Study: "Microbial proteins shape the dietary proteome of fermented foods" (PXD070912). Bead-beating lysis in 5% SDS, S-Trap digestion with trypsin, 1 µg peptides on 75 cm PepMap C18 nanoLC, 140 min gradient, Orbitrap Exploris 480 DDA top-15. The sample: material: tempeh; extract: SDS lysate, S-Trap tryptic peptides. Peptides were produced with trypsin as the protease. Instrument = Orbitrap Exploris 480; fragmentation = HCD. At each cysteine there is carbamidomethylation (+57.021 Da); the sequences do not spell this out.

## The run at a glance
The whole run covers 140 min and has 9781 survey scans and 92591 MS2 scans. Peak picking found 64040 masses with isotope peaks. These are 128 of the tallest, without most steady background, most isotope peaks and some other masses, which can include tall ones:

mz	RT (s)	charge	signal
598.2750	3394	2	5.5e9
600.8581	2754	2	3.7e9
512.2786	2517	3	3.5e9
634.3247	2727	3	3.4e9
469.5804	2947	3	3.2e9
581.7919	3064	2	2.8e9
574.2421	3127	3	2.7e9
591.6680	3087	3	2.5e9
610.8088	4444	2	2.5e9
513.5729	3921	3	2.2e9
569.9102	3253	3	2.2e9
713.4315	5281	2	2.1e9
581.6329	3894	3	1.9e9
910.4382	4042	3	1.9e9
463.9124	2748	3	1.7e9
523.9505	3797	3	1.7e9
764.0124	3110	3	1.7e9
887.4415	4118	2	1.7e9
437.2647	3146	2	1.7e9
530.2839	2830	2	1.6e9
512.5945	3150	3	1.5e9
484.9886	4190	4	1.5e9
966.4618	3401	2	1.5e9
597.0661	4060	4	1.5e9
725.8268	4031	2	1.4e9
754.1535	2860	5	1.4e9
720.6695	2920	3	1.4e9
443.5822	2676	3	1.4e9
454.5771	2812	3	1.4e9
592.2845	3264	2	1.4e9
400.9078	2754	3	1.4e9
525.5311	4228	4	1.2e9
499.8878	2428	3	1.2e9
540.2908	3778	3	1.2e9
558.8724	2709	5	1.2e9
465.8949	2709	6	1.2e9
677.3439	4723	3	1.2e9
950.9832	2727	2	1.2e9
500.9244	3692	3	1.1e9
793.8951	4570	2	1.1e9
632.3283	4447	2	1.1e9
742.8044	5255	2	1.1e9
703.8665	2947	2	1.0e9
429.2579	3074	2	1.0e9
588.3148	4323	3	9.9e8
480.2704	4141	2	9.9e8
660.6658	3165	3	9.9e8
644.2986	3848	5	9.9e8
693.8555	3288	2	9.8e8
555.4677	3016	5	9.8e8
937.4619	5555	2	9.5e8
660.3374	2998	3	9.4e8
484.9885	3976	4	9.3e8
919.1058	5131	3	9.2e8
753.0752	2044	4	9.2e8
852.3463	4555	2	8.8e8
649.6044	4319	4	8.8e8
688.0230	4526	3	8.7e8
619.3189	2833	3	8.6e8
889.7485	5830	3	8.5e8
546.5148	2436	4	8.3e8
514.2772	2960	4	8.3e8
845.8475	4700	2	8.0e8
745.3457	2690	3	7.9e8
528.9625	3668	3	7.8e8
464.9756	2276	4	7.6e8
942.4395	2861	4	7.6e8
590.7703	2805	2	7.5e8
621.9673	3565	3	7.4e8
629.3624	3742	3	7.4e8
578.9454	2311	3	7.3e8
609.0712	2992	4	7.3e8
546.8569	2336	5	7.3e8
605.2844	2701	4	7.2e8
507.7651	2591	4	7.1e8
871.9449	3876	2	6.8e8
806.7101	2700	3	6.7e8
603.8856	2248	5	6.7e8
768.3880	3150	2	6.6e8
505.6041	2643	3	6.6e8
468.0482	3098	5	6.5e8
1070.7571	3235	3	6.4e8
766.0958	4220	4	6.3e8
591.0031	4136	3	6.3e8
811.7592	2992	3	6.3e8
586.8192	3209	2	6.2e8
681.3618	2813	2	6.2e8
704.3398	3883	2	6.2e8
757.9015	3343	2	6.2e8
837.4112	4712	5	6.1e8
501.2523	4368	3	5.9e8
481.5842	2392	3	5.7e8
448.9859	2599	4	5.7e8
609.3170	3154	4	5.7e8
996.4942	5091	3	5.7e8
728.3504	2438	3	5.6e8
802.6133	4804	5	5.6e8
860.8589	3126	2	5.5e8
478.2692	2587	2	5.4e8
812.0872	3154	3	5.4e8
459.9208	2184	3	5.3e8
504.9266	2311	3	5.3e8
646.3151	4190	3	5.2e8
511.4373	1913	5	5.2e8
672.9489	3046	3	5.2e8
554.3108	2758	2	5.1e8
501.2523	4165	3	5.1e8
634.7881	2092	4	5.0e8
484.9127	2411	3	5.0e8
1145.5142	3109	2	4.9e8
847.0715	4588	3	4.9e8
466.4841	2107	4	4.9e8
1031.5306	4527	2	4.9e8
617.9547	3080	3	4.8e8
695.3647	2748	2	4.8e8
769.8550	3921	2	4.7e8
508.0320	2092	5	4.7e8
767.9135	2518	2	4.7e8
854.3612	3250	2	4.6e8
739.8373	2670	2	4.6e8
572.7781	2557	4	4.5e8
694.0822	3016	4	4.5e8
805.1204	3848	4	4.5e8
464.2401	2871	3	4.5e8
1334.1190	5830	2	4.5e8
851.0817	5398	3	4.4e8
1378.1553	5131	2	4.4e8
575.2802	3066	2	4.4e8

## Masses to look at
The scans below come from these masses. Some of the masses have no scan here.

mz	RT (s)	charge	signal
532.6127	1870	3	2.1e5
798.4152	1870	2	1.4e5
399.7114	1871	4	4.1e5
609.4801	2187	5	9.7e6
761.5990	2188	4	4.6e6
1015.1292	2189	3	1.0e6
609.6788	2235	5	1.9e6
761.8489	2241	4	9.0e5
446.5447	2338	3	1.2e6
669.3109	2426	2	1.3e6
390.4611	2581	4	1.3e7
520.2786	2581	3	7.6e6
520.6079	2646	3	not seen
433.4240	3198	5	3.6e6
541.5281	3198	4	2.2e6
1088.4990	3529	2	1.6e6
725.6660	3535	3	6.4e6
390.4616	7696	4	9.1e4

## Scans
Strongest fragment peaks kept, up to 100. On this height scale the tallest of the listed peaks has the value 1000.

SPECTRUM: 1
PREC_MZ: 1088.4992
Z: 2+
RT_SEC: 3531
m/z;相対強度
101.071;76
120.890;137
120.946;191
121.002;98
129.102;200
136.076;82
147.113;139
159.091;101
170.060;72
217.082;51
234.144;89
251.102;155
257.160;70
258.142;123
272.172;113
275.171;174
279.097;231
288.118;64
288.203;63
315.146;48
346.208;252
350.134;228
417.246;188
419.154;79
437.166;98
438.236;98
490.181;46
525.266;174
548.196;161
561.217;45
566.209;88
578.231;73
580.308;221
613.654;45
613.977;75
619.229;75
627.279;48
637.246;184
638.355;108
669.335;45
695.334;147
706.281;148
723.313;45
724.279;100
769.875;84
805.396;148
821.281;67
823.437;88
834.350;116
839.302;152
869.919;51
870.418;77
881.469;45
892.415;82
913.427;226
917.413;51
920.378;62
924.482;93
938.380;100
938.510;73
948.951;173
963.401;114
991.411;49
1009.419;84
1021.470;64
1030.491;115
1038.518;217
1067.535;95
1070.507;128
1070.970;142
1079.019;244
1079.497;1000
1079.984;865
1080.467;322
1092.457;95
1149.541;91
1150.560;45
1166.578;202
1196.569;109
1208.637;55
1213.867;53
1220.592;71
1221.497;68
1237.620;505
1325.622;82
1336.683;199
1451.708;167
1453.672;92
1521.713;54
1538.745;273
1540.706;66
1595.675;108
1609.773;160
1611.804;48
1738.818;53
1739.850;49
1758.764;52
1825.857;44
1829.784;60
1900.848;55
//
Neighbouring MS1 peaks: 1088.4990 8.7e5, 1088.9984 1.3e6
Top hit: DYASEASDVAQNTKDYAAQK at M+1 (0.99)
What each peak is: 147.113 [y1]; 275.171 [y2]; 346.208 [y3]; 417.246 [y4]; 580.308 [y5]; 695.334 [y6]; 823.437 [y7]; 924.482 [y8]; 1038.518 [y9]; 1166.578 [y10]; 1237.620 [y11]; 1336.683 [y12]; 1451.708 [y13]; 1538.745 [y14]; 769.875 [y14^2]; 1609.773 [y15]; 805.396 [y15^2]; 1738.818 [y16]; 869.919 [y16^2]; 1825.857 [y17]; 913.427 [y17^2]; 948.951 [y18^2]; 1030.491 [y19^2]; 279.097 [b2]; 350.134 [b3]; 437.166 [b4]; 566.209 [b5]; 637.246 [b6]; 724.279 [b7]; 839.302 [b8]; 938.380 [b9]; 1009.419 [b10]; 1595.675 [b15]; 1758.764 [b16]; 1829.784 [b17]; 129.102 [y1-H2O]; 257.160 [y2-H2O]; 258.142 [y2-NH3]; 1149.541 [y10-NH3]; 1220.592 [y11-NH3]; 1521.713 [y14-NH3]; 1021.470 [y19-H2O^2]; 419.154 [b4-H2O]; 548.196 [b5-H2O]; 619.229 [b6-H2O]; 991.411 [b10-H2O]; 251.102 [a2]; 217.082 [int. SE]; 288.118 [int. ASE]; 101.071 [immonium Q]; 136.076 [immonium Y]; 870.418 [y16^2 isotope]

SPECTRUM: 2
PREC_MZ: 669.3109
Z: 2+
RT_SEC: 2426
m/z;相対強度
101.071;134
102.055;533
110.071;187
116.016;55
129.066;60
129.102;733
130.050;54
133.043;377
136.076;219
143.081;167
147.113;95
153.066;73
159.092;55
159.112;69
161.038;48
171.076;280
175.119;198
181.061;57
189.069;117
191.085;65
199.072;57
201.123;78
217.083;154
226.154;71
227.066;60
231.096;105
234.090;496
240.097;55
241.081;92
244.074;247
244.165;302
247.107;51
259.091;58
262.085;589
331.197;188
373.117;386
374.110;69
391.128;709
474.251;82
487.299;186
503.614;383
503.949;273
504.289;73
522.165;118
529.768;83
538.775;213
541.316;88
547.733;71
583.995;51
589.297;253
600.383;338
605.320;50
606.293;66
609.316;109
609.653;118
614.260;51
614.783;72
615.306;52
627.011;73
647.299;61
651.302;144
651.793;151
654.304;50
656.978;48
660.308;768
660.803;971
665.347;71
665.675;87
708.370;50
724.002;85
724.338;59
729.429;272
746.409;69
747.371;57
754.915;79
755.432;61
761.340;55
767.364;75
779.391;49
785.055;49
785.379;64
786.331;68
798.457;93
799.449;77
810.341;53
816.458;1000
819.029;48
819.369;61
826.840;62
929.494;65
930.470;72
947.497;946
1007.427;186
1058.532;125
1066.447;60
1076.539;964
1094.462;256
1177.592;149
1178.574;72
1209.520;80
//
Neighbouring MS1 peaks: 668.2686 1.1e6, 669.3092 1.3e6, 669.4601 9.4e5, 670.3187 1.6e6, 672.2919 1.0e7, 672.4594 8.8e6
Top hit: CTEMSELRSPK (0.99)
What each peak is: 147.113 [y1]; 244.165 [y2]; 331.197 [y3]; 487.299 [y4]; 600.383 [y5]; 729.429 [y6]; 816.458 [y7]; 947.497 [y8]; 474.251 [y8^2]; 1076.539 [y9]; 538.775 [y9^2]; 1177.592 [y10]; 589.297 [y10^2]; 262.085 [b2]; 391.128 [b3]; 522.165 [b4]; 1007.427 [b8]; 1094.462 [b9]; 547.733 [b9^2]; 129.102 [y1-H2O]; 226.154 [y2-H2O]; 929.494 [y8-H2O]; 930.470 [y8-NH3]; 1058.532 [y9-H2O]; 529.768 [y9-H2O^2]; 244.074 [b2-H2O]; 373.117 [b3-H2O]; 133.043 [a1]; 234.090 [a2]; 660.308 [p-H2O^2]; 660.803 [p-NH3^2]; 199.072 [int. SE-H2O]; 217.083 [int. SE]; 231.096 [int. TE]; 102.055 [immonium E]

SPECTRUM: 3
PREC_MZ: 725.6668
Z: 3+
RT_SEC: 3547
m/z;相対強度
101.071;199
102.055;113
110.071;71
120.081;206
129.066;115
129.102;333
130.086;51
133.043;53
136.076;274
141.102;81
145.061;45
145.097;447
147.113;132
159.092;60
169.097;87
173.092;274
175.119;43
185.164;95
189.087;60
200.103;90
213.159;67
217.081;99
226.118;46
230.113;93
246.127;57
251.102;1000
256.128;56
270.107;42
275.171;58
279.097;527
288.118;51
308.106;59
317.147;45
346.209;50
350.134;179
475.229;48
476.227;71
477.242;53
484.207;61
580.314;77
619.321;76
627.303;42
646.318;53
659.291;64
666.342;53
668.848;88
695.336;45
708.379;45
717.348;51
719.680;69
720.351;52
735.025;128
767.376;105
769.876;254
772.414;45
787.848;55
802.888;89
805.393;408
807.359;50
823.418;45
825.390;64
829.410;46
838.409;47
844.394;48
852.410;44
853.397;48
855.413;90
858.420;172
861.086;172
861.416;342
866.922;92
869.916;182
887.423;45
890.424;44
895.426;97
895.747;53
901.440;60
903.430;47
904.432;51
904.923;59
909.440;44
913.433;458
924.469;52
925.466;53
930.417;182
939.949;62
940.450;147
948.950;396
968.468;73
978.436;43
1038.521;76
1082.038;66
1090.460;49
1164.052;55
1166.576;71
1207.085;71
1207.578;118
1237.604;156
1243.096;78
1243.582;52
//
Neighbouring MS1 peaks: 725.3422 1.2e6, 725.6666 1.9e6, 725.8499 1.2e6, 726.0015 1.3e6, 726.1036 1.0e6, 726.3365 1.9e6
Top hit: DYASEASDVAQNTKDYAAQK (0.99)
What each peak is: 147.113 [y1]; 275.171 [y2]; 346.209 [y3]; 580.314 [y5]; 695.336 [y6]; 924.469 [y8]; 1038.521 [y9]; 1166.576 [y10]; 1237.604 [y11]; 668.848 [y12^2]; 769.876 [y14^2]; 805.393 [y15^2]; 869.916 [y16^2]; 913.433 [y17^2]; 948.950 [y18^2]; 279.097 [b2]; 350.134 [b3]; 129.102 [y1-H2O]; 130.086 [y1-NH3]; 717.348 [y13-H2O^2]; 904.432 [y17-H2O^2]; 904.923 [y17-NH3^2]; 939.949 [y18-H2O^2]; 251.102 [a2]; 189.087 [int. SE-CO]; 200.103 [int. AQ]; 217.081 [int. SE]; 270.107 [int. ASE-H2O]; 288.118 [int. ASE]; 101.071 [immonium Q]; 102.055 [immonium E]; 136.076 [immonium Y]; 925.466 [y8 isotope]

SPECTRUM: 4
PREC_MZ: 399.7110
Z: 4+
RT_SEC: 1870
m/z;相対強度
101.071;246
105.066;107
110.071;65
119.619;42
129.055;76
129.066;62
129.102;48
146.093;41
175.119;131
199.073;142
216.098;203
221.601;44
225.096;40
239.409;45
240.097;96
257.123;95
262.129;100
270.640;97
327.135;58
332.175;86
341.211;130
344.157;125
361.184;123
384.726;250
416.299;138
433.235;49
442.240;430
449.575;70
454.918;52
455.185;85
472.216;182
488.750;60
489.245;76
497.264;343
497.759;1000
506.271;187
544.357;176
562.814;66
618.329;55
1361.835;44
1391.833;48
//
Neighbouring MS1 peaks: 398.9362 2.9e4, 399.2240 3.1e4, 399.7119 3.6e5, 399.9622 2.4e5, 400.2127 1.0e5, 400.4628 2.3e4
Top hit: SQQQLQDSHQKIR (0.99)
What each peak is: 175.119 [y1]; 416.299 [y3]; 544.357 [y4]; 341.211 [y5^2]; 384.726 [y6^2]; 442.240 [y7^2]; 506.271 [y8^2]; 562.814 [y9^2]; 216.098 [b2]; 344.157 [b3]; 472.216 [b4]; 433.235 [y7-H2O^2]; 497.264 [y8-H2O^2]; 497.759 [y8-NH3^2]; 618.329 [y10-NH3^2]; 199.073 [b2-NH3]; 455.185 [b4-NH3]; 257.123 [int. QQ]; 101.071 [immonium Q]; 110.071 [immonium H]

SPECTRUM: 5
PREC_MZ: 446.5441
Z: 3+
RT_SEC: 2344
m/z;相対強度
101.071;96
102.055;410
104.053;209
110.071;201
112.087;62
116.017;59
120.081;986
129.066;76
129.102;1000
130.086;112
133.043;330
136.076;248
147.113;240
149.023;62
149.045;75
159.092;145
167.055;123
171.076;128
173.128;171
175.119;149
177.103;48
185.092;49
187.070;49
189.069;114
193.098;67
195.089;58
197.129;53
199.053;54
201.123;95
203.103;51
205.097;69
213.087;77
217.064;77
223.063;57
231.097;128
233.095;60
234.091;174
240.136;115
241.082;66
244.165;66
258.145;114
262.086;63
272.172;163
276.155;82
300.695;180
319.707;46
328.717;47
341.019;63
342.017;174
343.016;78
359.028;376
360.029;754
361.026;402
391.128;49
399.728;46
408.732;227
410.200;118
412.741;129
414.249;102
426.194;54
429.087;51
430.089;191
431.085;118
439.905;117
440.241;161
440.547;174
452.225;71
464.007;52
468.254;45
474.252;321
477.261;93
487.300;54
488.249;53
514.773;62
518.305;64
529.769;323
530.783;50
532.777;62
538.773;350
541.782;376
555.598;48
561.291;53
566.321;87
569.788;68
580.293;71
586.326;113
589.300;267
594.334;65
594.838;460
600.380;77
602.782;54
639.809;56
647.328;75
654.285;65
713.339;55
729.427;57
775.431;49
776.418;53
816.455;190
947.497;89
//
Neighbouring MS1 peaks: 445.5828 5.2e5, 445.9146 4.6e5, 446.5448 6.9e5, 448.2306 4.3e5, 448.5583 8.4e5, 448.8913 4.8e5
Same neutral mass as scan 2, in a different charge state. Shared peaks include that scan's y4, y5, y6, y7, y8, y8^2, y9^2 and y10^2.
Top hit: CTEMSELRSPK (0.99)
What each peak is: 147.113 [y1]; 244.165 [y2]; 487.300 [y4]; 600.380 [y5]; 300.695 [y5^2]; 729.427 [y6]; 816.455 [y7]; 408.732 [y7^2]; 947.497 [y8]; 474.252 [y8^2]; 538.773 [y9^2]; 589.300 [y10^2]; 262.086 [b2]; 391.128 [b3]; 129.102 [y1-H2O]; 130.086 [y1-NH3]; 399.728 [y7-H2O^2]; 529.769 [y9-H2O^2]; 580.293 [y10-H2O^2]; 133.043 [a1]; 234.091 [a2]; 102.055 [immonium E]; 104.053 [immonium M]; 112.087 [immonium R-NH3]

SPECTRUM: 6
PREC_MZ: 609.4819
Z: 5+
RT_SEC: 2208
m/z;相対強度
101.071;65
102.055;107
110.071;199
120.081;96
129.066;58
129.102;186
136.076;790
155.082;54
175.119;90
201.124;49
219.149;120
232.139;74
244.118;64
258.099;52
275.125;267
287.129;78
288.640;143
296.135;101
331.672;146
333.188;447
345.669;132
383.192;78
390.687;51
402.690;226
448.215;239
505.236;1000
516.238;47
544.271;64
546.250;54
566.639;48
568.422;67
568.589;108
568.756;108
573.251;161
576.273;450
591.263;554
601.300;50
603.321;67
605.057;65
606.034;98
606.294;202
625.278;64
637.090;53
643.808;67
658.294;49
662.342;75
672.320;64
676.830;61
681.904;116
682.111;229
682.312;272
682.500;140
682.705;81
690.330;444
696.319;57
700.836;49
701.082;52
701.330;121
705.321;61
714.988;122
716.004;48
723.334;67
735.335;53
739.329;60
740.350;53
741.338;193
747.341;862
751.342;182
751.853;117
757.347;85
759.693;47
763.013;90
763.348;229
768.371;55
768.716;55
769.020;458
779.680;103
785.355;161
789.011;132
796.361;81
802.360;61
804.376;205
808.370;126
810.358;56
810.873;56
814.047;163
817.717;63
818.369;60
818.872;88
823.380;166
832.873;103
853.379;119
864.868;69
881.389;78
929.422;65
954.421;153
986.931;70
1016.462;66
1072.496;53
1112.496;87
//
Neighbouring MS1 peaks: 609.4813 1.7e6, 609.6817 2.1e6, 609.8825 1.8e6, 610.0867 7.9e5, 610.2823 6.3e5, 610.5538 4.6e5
Top hit: HHGTTGVNPGIDTHNQQHGTTGGYAGDTGR (0.99)
What each peak is: 175.119 [y1]; 232.139 [y2]; 333.188 [y3]; 448.215 [y4]; 505.236 [y5]; 576.273 [y6]; 288.640 [y6^2]; 739.329 [y7]; 796.361 [y8]; 853.379 [y9]; 954.421 [y10]; 1112.496 [y12]; 625.278 [y13^2]; 810.358 [y16^2]; 929.422 [y18^2]; 986.931 [y19^2]; 714.988 [y21^3]; 747.341 [y22^3]; 785.355 [y23^3]; 818.369 [y24^3]; 275.125 [b2]; 591.263 [b6]; 296.135 [b6^2]; 690.330 [b7]; 345.669 [b7^2]; 804.376 [b8]; 402.690 [b8^2]; 769.020 [b23^3]; 823.380 [b24^3]; 244.118 [y5-H2O^2]; 573.251 [b6-H2O]; 287.129 [b6-H2O^2]; 672.320 [b7-H2O]; 129.066 [int. AG]; 155.082 [int. PG]; 383.192 [int. PGID]; 101.071 [immonium Q]; 110.071 [immonium H]; 136.076 [immonium Y]

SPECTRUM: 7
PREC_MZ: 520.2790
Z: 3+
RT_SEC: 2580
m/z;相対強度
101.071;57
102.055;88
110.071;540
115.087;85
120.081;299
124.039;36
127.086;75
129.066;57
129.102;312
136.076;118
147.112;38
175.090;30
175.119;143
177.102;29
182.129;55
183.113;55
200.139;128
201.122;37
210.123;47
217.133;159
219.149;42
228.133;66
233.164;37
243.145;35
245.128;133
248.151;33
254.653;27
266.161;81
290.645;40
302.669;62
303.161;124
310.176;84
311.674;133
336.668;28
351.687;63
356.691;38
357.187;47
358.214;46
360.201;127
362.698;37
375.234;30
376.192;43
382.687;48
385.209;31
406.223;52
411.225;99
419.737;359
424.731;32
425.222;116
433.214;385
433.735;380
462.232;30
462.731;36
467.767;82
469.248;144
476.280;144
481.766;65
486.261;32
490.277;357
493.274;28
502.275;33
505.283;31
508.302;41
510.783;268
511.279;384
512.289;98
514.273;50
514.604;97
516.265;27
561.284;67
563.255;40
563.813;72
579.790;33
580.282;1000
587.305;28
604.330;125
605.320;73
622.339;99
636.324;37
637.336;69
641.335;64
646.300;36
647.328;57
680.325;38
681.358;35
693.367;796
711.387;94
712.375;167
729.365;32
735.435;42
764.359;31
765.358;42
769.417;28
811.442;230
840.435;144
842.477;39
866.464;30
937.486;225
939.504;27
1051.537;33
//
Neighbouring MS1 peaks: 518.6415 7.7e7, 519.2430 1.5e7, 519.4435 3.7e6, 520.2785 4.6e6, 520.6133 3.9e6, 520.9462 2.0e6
Top hit: HKNKNPFLFGSNR (0.99)
What each peak is: 175.119 [y1]; 376.192 [y3]; 433.214 [y4]; 580.282 [y5]; 290.645 [y5^2]; 693.367 [y6]; 840.435 [y7]; 937.486 [y8]; 469.248 [y8^2]; 1051.537 [y9]; 711.387 [y12^2]; 266.161 [b2]; 508.302 [b4]; 254.653 [b4^2]; 622.339 [b5]; 311.674 [b5^2]; 360.201 [b6^2]; 866.464 [b7]; 433.735 [b7^2]; 490.277 [b8^2]; 563.813 [b9^2]; 563.255 [y5-NH3]; 248.151 [b2-H2O]; 604.330 [b5-H2O]; 605.320 [b5-NH3]; 302.669 [b5-H2O^2]; 303.161 [b5-NH3^2]; 351.687 [b6-NH3^2]; 424.731 [b7-H2O^2]; 425.222 [b7-NH3^2]; 481.766 [b8-NH3^2]; 514.273 [p-H2O^3]; 514.604 [p-NH3^3]; 217.133 [int. PF-CO]; 243.145 [int. KN]; 245.128 [int. PF]; 357.187 [int. NKN]; 358.214 [int. PFL]; 505.283 [int. PFLF]; 110.071 [immonium H]; 120.081 [immonium F]

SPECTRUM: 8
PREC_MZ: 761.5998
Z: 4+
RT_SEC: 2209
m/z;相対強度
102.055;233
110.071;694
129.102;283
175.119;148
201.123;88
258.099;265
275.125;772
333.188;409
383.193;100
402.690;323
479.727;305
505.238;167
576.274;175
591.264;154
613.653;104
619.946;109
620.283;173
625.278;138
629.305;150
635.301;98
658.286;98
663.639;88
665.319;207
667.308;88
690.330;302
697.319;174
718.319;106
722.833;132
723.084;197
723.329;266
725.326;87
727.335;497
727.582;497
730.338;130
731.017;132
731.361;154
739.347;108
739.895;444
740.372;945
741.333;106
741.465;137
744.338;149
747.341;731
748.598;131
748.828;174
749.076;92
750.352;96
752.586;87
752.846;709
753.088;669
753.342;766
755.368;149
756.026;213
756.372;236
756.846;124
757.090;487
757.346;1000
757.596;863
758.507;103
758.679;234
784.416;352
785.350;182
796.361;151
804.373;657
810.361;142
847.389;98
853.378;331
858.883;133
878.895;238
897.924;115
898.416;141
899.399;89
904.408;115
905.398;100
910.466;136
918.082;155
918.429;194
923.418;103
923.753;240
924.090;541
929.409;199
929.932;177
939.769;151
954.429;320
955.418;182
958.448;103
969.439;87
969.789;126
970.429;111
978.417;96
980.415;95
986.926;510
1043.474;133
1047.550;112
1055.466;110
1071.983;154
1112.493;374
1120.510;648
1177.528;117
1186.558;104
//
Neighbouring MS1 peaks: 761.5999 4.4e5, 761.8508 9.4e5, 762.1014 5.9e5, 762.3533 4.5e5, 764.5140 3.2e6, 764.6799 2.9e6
Same neutral mass as scan 6, at another charge and at about the same time. The peaks in common include scan 6's y10, y12, y13^2, y16^2, y18^2, y19^2, y22^3 and y23^3.
Top hit: HHGTTGVNPGIDTHNQQHGTTGGYAGDTGR (0.99)
What each peak is: 175.119 [y1]; 333.188 [y3]; 505.238 [y5]; 576.274 [y6]; 739.347 [y7]; 796.361 [y8]; 853.378 [y9]; 954.429 [y10]; 1055.466 [y11]; 1112.493 [y12]; 625.278 [y13^2]; 753.342 [y15^2]; 810.361 [y16^2]; 878.895 [y17^2]; 929.409 [y18^2]; 619.946 [y18^3]; 986.926 [y19^2]; 658.286 [y19^3]; 1043.474 [y20^2]; 1071.983 [y21^2]; 1120.510 [y22^2]; 747.341 [y22^3]; 1177.528 [y23^2]; 785.350 [y23^3]; 923.753 [y28^3]; 969.439 [y29^3]; 727.335 [y29^4]; 275.125 [b2]; 591.264 [b6]; 690.330 [b7]; 804.373 [b8]; 402.690 [b8^2]; 958.448 [b10]; 479.727 [b10^2]; 1186.558 [b12]; 897.924 [b17^2]; 663.639 [b19^3]; 697.319 [b20^3]; 904.408 [b27^3]; 744.338 [y15-H2O^2]; 978.417 [y19-NH3^2]; 635.301 [b13-H2O^2]; 757.090 [p-H2O^4]; 757.346 [p-NH3^4]; 383.193 [int. PGID]; 110.071 [immonium H]; 620.283 [y18^3 isotope]; 727.582 [y29^4 isotope]; 757.596 [p-NH3^4 isotope]; 924.090 [y28^3 isotope]

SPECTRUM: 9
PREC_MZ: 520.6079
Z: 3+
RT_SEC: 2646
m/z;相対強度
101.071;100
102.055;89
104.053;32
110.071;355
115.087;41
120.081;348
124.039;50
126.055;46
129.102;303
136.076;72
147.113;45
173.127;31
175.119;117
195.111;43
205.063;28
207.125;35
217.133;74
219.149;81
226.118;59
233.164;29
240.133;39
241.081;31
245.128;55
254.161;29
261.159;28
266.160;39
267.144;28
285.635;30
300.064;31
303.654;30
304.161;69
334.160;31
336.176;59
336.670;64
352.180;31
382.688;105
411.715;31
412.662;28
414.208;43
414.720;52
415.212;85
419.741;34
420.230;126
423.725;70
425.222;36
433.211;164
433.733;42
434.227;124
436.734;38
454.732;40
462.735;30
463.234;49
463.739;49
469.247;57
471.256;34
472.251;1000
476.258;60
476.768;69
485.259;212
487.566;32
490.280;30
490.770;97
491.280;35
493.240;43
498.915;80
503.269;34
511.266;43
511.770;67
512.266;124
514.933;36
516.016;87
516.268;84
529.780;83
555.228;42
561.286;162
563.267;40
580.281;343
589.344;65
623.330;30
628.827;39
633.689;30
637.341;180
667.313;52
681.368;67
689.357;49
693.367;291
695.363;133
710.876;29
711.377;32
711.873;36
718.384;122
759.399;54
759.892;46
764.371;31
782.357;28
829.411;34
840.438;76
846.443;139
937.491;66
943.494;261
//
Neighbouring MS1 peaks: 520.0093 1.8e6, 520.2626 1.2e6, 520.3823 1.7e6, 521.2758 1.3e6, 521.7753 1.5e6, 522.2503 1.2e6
Compared with scan 7, the neutral mass is about 0.99 Da heavier. Recurring here: scan 7's b2, y1, y4, y5, y6, y7, y8 and y8^2. Moved by the same mass, divided by the ion's charge: scan 7's b5 to 623.330, b7^2 to 434.227, b8^2 to 490.770, y12^2 to 711.873.
Top hit: HKN[Deamidated]KNPFLFGSNR (0.55) / HKNKN[Deamidated]PFLFGSNR (0.40)
Too few site-determining ions to place the modification firmly.
What each peak is for the leading candidate: 175.119 [y1]; 433.211 [y4]; 580.281 [y5]; 693.367 [y6]; 840.438 [y7]; 937.491 [y8]; 469.247 [y8^2]; 711.873 [y12^2]; 266.160 [b2]; 623.330 [b5]; 434.227 [b7^2]; 490.770 [b8^2]; 415.212 [y4-H2O]; 563.267 [y5-NH3]; 411.715 [y7-H2O^2]; 491.280 [b4-H2O]; 303.654 [b5-NH3^2]; 352.180 [b6-NH3^2]; 425.222 [b7-H2O^2]; 514.933 [p-NH3^3]; 110.071 [immonium H]; 120.081 [immonium F]

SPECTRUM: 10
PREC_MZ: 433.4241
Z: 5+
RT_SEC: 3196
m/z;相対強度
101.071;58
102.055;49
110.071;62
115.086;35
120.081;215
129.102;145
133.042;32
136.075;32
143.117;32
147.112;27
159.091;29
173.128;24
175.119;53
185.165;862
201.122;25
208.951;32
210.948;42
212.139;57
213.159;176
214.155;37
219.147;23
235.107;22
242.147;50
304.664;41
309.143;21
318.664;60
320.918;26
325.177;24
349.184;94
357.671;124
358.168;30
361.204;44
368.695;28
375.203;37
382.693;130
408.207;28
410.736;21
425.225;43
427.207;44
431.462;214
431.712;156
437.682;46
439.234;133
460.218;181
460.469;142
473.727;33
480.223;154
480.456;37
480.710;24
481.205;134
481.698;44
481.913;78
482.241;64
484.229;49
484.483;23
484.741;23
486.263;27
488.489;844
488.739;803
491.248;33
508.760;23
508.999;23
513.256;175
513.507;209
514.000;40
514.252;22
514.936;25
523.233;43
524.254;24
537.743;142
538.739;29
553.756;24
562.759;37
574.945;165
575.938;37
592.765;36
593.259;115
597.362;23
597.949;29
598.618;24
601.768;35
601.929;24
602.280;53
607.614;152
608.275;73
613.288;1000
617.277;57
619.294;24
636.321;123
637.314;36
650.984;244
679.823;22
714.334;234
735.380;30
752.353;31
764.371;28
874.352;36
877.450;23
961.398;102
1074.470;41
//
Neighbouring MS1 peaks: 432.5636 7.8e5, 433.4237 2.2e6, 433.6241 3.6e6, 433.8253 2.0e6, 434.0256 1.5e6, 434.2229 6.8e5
Top hit: LVIDGRGHLQISCPHMSSR (0.99)
What each peak is: 175.119 [y1]; 349.184 [y3]; 480.223 [y4]; 617.277 [y5]; 309.143 [y5^2]; 714.334 [y6]; 357.671 [y6^2]; 874.352 [y7]; 437.682 [y7^2]; 961.398 [y8]; 481.205 [y8^2]; 1074.470 [y9]; 537.743 [y9^2]; 601.768 [y10^2]; 574.945 [y15^3]; 613.288 [y16^3]; 650.984 [y17^3]; 213.159 [b2]; 592.765 [y10-H2O^2]; 593.259 [y10-NH3^2]; 185.165 [a2]; 173.128 [int. IS-CO]; 201.122 [int. IS]; 214.155 [int. LQ-CO]; 242.147 [int. LQ]; 408.207 [int. GRGH]; 101.071 [immonium Q]; 110.071 [immonium H]; 133.042 [immonium C(cam)]

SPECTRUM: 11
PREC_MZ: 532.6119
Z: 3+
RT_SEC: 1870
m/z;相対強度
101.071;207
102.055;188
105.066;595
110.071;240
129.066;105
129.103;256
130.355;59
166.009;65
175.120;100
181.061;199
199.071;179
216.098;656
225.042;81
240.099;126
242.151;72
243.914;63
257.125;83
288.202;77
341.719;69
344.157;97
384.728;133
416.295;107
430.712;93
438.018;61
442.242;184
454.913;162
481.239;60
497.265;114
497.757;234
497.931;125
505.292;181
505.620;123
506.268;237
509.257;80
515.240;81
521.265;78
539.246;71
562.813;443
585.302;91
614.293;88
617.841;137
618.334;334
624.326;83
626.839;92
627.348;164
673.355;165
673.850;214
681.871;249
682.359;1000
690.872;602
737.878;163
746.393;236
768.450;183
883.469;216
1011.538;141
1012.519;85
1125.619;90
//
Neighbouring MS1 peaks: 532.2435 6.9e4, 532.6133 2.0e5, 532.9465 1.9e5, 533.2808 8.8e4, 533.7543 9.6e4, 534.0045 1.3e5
The same neutral mass as scan 4, at another charge and at about the same time. Shared peaks include scan 4's b2, b3, y1, y3, y6^2, y7^2, y8^2 and y9^2.
Top hit: SQQQLQDSHQKIR (0.99)
What each peak is: 175.120 [y1]; 288.202 [y2]; 416.295 [y3]; 768.450 [y6]; 384.728 [y6^2]; 883.469 [y7]; 442.242 [y7^2]; 1011.538 [y8]; 506.268 [y8^2]; 562.813 [y9^2]; 626.839 [y10^2]; 690.872 [y11^2]; 216.098 [b2]; 344.157 [b3]; 585.302 [b5]; 497.265 [y8-H2O^2]; 497.757 [y8-NH3^2]; 617.841 [y10-H2O^2]; 618.334 [y10-NH3^2]; 681.871 [y11-H2O^2]; 682.359 [y11-NH3^2]; 746.393 [y12-NH3^2]; 199.071 [b2-NH3]; 242.151 [int. QL]; 257.125 [int. QQ]; 101.071 [immonium Q]; 110.071 [immonium H]

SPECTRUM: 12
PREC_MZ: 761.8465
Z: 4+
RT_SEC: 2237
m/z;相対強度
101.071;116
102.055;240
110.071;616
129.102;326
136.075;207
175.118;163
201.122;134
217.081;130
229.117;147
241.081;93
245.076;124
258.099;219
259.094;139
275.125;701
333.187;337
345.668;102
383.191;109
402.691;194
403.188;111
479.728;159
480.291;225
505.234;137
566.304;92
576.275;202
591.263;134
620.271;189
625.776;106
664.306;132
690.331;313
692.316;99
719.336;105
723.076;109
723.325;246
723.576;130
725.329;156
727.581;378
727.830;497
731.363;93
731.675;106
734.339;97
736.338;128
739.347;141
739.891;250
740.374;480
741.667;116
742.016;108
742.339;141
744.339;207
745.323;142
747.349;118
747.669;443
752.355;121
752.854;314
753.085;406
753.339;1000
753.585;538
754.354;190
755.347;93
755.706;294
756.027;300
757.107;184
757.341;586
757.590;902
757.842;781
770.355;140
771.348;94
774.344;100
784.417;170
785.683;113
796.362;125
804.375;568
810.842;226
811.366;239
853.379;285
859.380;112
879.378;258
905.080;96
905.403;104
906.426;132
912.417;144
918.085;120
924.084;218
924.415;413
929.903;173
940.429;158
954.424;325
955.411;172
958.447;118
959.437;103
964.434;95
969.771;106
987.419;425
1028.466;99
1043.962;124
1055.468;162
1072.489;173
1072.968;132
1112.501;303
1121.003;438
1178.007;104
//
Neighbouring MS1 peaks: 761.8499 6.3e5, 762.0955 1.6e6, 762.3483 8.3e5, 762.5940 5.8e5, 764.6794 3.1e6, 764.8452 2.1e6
Compared with scan 6, the neutral mass is about 0.98 Da heavier. Recurring here: scan 6's y1, y3, y5, y6, y8, y9, y10 and y12. Moved by the same mass, divided by the ion's charge: scan 6's y16^2 to 810.842, y18^2 to 929.903, y19^2 to 987.419, y22^3 to 747.669, y23^3 to 785.683.
Top hit: HHGTTGVNPGIDTHN[Deamidated]QQHGTTGGYAGDTGR (0.90)
What each peak is: 175.118 [y1]; 333.187 [y3]; 505.234 [y5]; 576.275 [y6]; 739.347 [y7]; 796.362 [y8]; 853.379 [y9]; 954.424 [y10]; 1055.468 [y11]; 1112.501 [y12]; 753.339 [y15^2]; 810.842 [y16^2]; 879.378 [y17^2]; 929.903 [y18^2]; 620.271 [y18^3]; 987.419 [y19^2]; 1043.962 [y20^2]; 1121.003 [y22^2]; 747.669 [y22^3]; 1178.007 [y23^2]; 785.683 [y23^3]; 905.080 [y27^3]; 924.084 [y28^3]; 969.771 [y29^3]; 727.581 [y29^4]; 275.125 [b2]; 591.263 [b6]; 690.331 [b7]; 345.668 [b7^2]; 804.375 [b8]; 402.691 [b8^2]; 958.447 [b10]; 479.728 [b10^2]; 770.355 [b15^2]; 744.339 [y15-H2O^2]; 940.429 [b10-H2O]; 757.341 [p-H2O^4]; 757.590 [p-NH3^4]; 201.122 [int. ID-CO]; 217.081 [int. DT]; 229.117 [int. ID]; 383.191 [int. PGID]; 101.071 [immonium Q]; 110.071 [immonium H]; 136.075 [immonium Y]; 727.830 [y29^4 isotope]; 757.842 [p-NH3^4 isotope]; 924.415 [y28^3 isotope]

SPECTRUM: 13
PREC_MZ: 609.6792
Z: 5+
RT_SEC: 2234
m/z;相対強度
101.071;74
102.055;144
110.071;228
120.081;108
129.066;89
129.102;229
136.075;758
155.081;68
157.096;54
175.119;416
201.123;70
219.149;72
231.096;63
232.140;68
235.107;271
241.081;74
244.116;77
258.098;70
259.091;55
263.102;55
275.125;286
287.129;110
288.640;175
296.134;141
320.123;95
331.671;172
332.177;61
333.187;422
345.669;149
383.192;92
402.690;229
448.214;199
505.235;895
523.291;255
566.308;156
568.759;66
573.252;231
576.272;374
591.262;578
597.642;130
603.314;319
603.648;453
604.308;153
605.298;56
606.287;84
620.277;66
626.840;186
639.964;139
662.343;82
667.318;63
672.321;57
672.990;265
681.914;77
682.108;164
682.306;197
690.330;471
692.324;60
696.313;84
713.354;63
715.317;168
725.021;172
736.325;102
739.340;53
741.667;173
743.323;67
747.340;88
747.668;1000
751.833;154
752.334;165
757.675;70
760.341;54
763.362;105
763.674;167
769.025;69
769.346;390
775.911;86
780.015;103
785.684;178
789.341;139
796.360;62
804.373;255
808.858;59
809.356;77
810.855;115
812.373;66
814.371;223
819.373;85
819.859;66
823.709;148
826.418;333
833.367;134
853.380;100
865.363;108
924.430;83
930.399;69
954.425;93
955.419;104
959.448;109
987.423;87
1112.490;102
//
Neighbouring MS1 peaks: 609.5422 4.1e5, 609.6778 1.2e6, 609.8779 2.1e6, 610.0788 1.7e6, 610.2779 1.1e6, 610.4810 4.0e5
The same neutral mass as scan 12, in a different charge state and at about the same time. Shared peaks include scan 12's y9, y10, y12, y16^2, y18^3, y19^2, y22^3 and y23^3.
Top hit: HHGTTGVNPGIDTHN[Deamidated]QQHGTTGGYAGDTGR (0.55) / HHGTTGVNPGIDTHNQQ[Deamidated]HGTTGGYAGDTGR (0.20) / HHGTTGVNPGIDTHNQ[Deamidated]QHGTTGGYAGDTGR (0.15) / HHGTTGVNPGIDTHNQQHGTTGGYAGDTGR at M+1 (0.05)
What each peak is for the leading candidate: 175.119 [y1]; 232.140 [y2]; 333.187 [y3]; 448.214 [y4]; 505.235 [y5]; 576.272 [y6]; 288.640 [y6^2]; 739.340 [y7]; 796.360 [y8]; 853.380 [y9]; 954.425 [y10]; 1112.490 [y12]; 810.855 [y16^2]; 620.277 [y18^3]; 987.423 [y19^2]; 696.313 [y20^3]; 715.317 [y21^3]; 747.668 [y22^3]; 785.684 [y23^3]; 275.125 [b2]; 591.262 [b6]; 296.134 [b6^2]; 690.330 [b7]; 345.669 [b7^2]; 804.373 [b8]; 402.690 [b8^2]; 769.346 [b23^3]; 823.709 [b24^3]; 244.116 [y5-H2O^2]; 573.252 [b6-H2O]; 287.129 [b6-H2O^2]; 672.321 [b7-H2O]; 129.066 [int. AG]; 129.102 [int. GV-CO]; 155.081 [int. PG]; 157.096 [int. GV]; 235.107 [int. YA]; 383.192 [int. PGID]; 101.071 [immonium Q]; 110.071 [immonium H]; 136.075 [immonium Y]

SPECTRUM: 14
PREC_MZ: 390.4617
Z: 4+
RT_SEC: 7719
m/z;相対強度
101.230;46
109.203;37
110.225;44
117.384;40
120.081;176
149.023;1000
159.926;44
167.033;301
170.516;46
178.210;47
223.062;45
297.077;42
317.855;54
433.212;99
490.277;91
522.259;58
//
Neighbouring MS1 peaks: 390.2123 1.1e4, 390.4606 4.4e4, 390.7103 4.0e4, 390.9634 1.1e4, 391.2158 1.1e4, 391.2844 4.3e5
Top hit: HKNKNPFLFGSNR (0.60)
What each peak is: 433.212 [y4]; 490.277 [b8^2]; 120.081 [immonium F]

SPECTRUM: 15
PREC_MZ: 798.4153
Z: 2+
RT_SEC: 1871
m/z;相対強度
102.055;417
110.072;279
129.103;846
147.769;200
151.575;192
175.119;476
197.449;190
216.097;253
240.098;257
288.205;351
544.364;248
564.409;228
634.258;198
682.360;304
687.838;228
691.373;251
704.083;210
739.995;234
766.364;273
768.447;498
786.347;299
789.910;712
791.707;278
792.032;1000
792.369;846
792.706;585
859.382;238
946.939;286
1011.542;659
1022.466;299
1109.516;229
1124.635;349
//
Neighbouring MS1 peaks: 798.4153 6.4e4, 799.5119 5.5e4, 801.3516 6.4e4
Same neutral mass as scan 4, at another charge and at about the same time. Recurring here: that scan's b2, y1 and y4.
Top hit: SQQQLQDSHQKIR (0.99)
What each peak is: 175.119 [y1]; 288.205 [y2]; 544.364 [y4]; 768.447 [y6]; 1011.542 [y8]; 1124.635 [y9]; 216.097 [b2]; 682.360 [y11-NH3^2]; 789.910 [p-NH3^2]; 110.072 [immonium H]

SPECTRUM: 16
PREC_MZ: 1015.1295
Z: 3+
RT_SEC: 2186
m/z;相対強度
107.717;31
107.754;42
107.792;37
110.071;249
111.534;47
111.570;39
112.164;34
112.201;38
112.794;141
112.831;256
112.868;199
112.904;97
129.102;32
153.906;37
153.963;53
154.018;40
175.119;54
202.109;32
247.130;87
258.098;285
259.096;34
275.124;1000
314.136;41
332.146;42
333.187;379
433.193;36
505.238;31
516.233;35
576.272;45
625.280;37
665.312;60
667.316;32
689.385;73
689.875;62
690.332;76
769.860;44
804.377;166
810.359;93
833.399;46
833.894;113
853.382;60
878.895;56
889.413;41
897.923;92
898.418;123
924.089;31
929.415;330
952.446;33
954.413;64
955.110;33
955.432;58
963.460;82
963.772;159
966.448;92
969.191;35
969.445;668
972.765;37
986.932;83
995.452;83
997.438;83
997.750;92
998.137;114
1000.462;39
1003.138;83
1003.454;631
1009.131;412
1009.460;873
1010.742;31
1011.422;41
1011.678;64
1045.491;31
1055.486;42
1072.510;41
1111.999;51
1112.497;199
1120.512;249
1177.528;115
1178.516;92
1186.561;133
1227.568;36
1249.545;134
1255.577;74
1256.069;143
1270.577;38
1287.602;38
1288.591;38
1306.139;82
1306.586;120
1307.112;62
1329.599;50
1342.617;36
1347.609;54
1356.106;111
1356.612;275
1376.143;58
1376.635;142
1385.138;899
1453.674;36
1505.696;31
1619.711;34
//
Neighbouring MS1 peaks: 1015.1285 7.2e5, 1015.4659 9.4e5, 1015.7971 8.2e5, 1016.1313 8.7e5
Same neutral mass as scan 8, in a different charge state and at about the same time. The peaks in common include that scan's y13^2, y16^2, y17^2, y18^2, y19^2, y22^2, y23^2 and y29^3.
Top hit: HHGTTGVNPGIDTHNQQHGTTGGYAGDTGR (0.99)
What each peak is: 175.119 [y1]; 333.187 [y3]; 505.238 [y5]; 576.272 [y6]; 853.382 [y9]; 954.413 [y10]; 1055.486 [y11]; 1112.497 [y12]; 1249.545 [y13]; 625.280 [y13^2]; 1505.696 [y15]; 1619.711 [y16]; 810.359 [y16^2]; 878.895 [y17^2]; 929.415 [y18^2]; 986.932 [y19^2]; 1120.512 [y22^2]; 1177.528 [y23^2]; 1255.577 [y25^2]; 1356.612 [y27^2]; 1385.138 [y28^2]; 1453.674 [y29^2]; 969.445 [y29^3]; 275.124 [b2]; 332.146 [b3]; 433.193 [b4]; 690.332 [b7]; 804.377 [b8]; 1186.561 [b12]; 1287.602 [b13]; 769.860 [b15^2]; 833.894 [b16^2]; 897.923 [b17^2]; 966.448 [b18^2]; 1045.491 [b20^2]; 1356.106 [b27^2]; 1111.999 [y22-NH3^2]; 1376.143 [y28-H2O^2]; 1376.635 [y28-NH3^2]; 314.136 [b3-H2O]; 516.233 [b5-H2O]; 1270.577 [b13-NH3]; 889.413 [b17-NH3^2]; 1347.609 [b27-NH3^2]; 247.130 [a2]; 1009.131 [p-H2O^3]; 1009.460 [p-NH3^3]; 110.071 [immonium H]; 898.418 [b17^2 isotope]; 1256.069 [y25^2 isotope]

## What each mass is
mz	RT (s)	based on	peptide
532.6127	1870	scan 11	SQQQLQDSHQKIR
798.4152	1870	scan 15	SQQQLQDSHQKIR
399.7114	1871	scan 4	SQQQLQDSHQKIR
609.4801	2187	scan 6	HHGTTGVNPGIDTHNQQHGTTGGYAGDTGR
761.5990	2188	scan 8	HHGTTGVNPGIDTHNQQHGTTGGYAGDTGR
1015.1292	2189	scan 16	HHGTTGVNPGIDTHNQQHGTTGGYAGDTGR
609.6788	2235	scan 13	HHGTTGVNPGIDTHN[Deamidated]QQHGTTGGYAGDTGR (modification uncertain)
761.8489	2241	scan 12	HHGTTGVNPGIDTHN[Deamidated]QQHGTTGGYAGDTGR
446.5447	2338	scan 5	CTEMSELRSPK
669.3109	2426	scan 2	CTEMSELRSPK
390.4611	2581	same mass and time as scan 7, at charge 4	HKNKNPFLFGSNR
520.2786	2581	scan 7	HKNKNPFLFGSNR
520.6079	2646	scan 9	HKN[Deamidated]KNPFLFGSNR (site uncertain)
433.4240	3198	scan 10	LVIDGRGHLQISCPHMSSR
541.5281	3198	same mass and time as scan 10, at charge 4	LVIDGRGHLQISCPHMSSR
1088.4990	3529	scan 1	DYASEASDVAQNTKDYAAQK at M+1
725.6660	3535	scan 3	DYASEASDVAQNTKDYAAQK
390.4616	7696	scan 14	HKNKNPFLFGSNR (uncertain)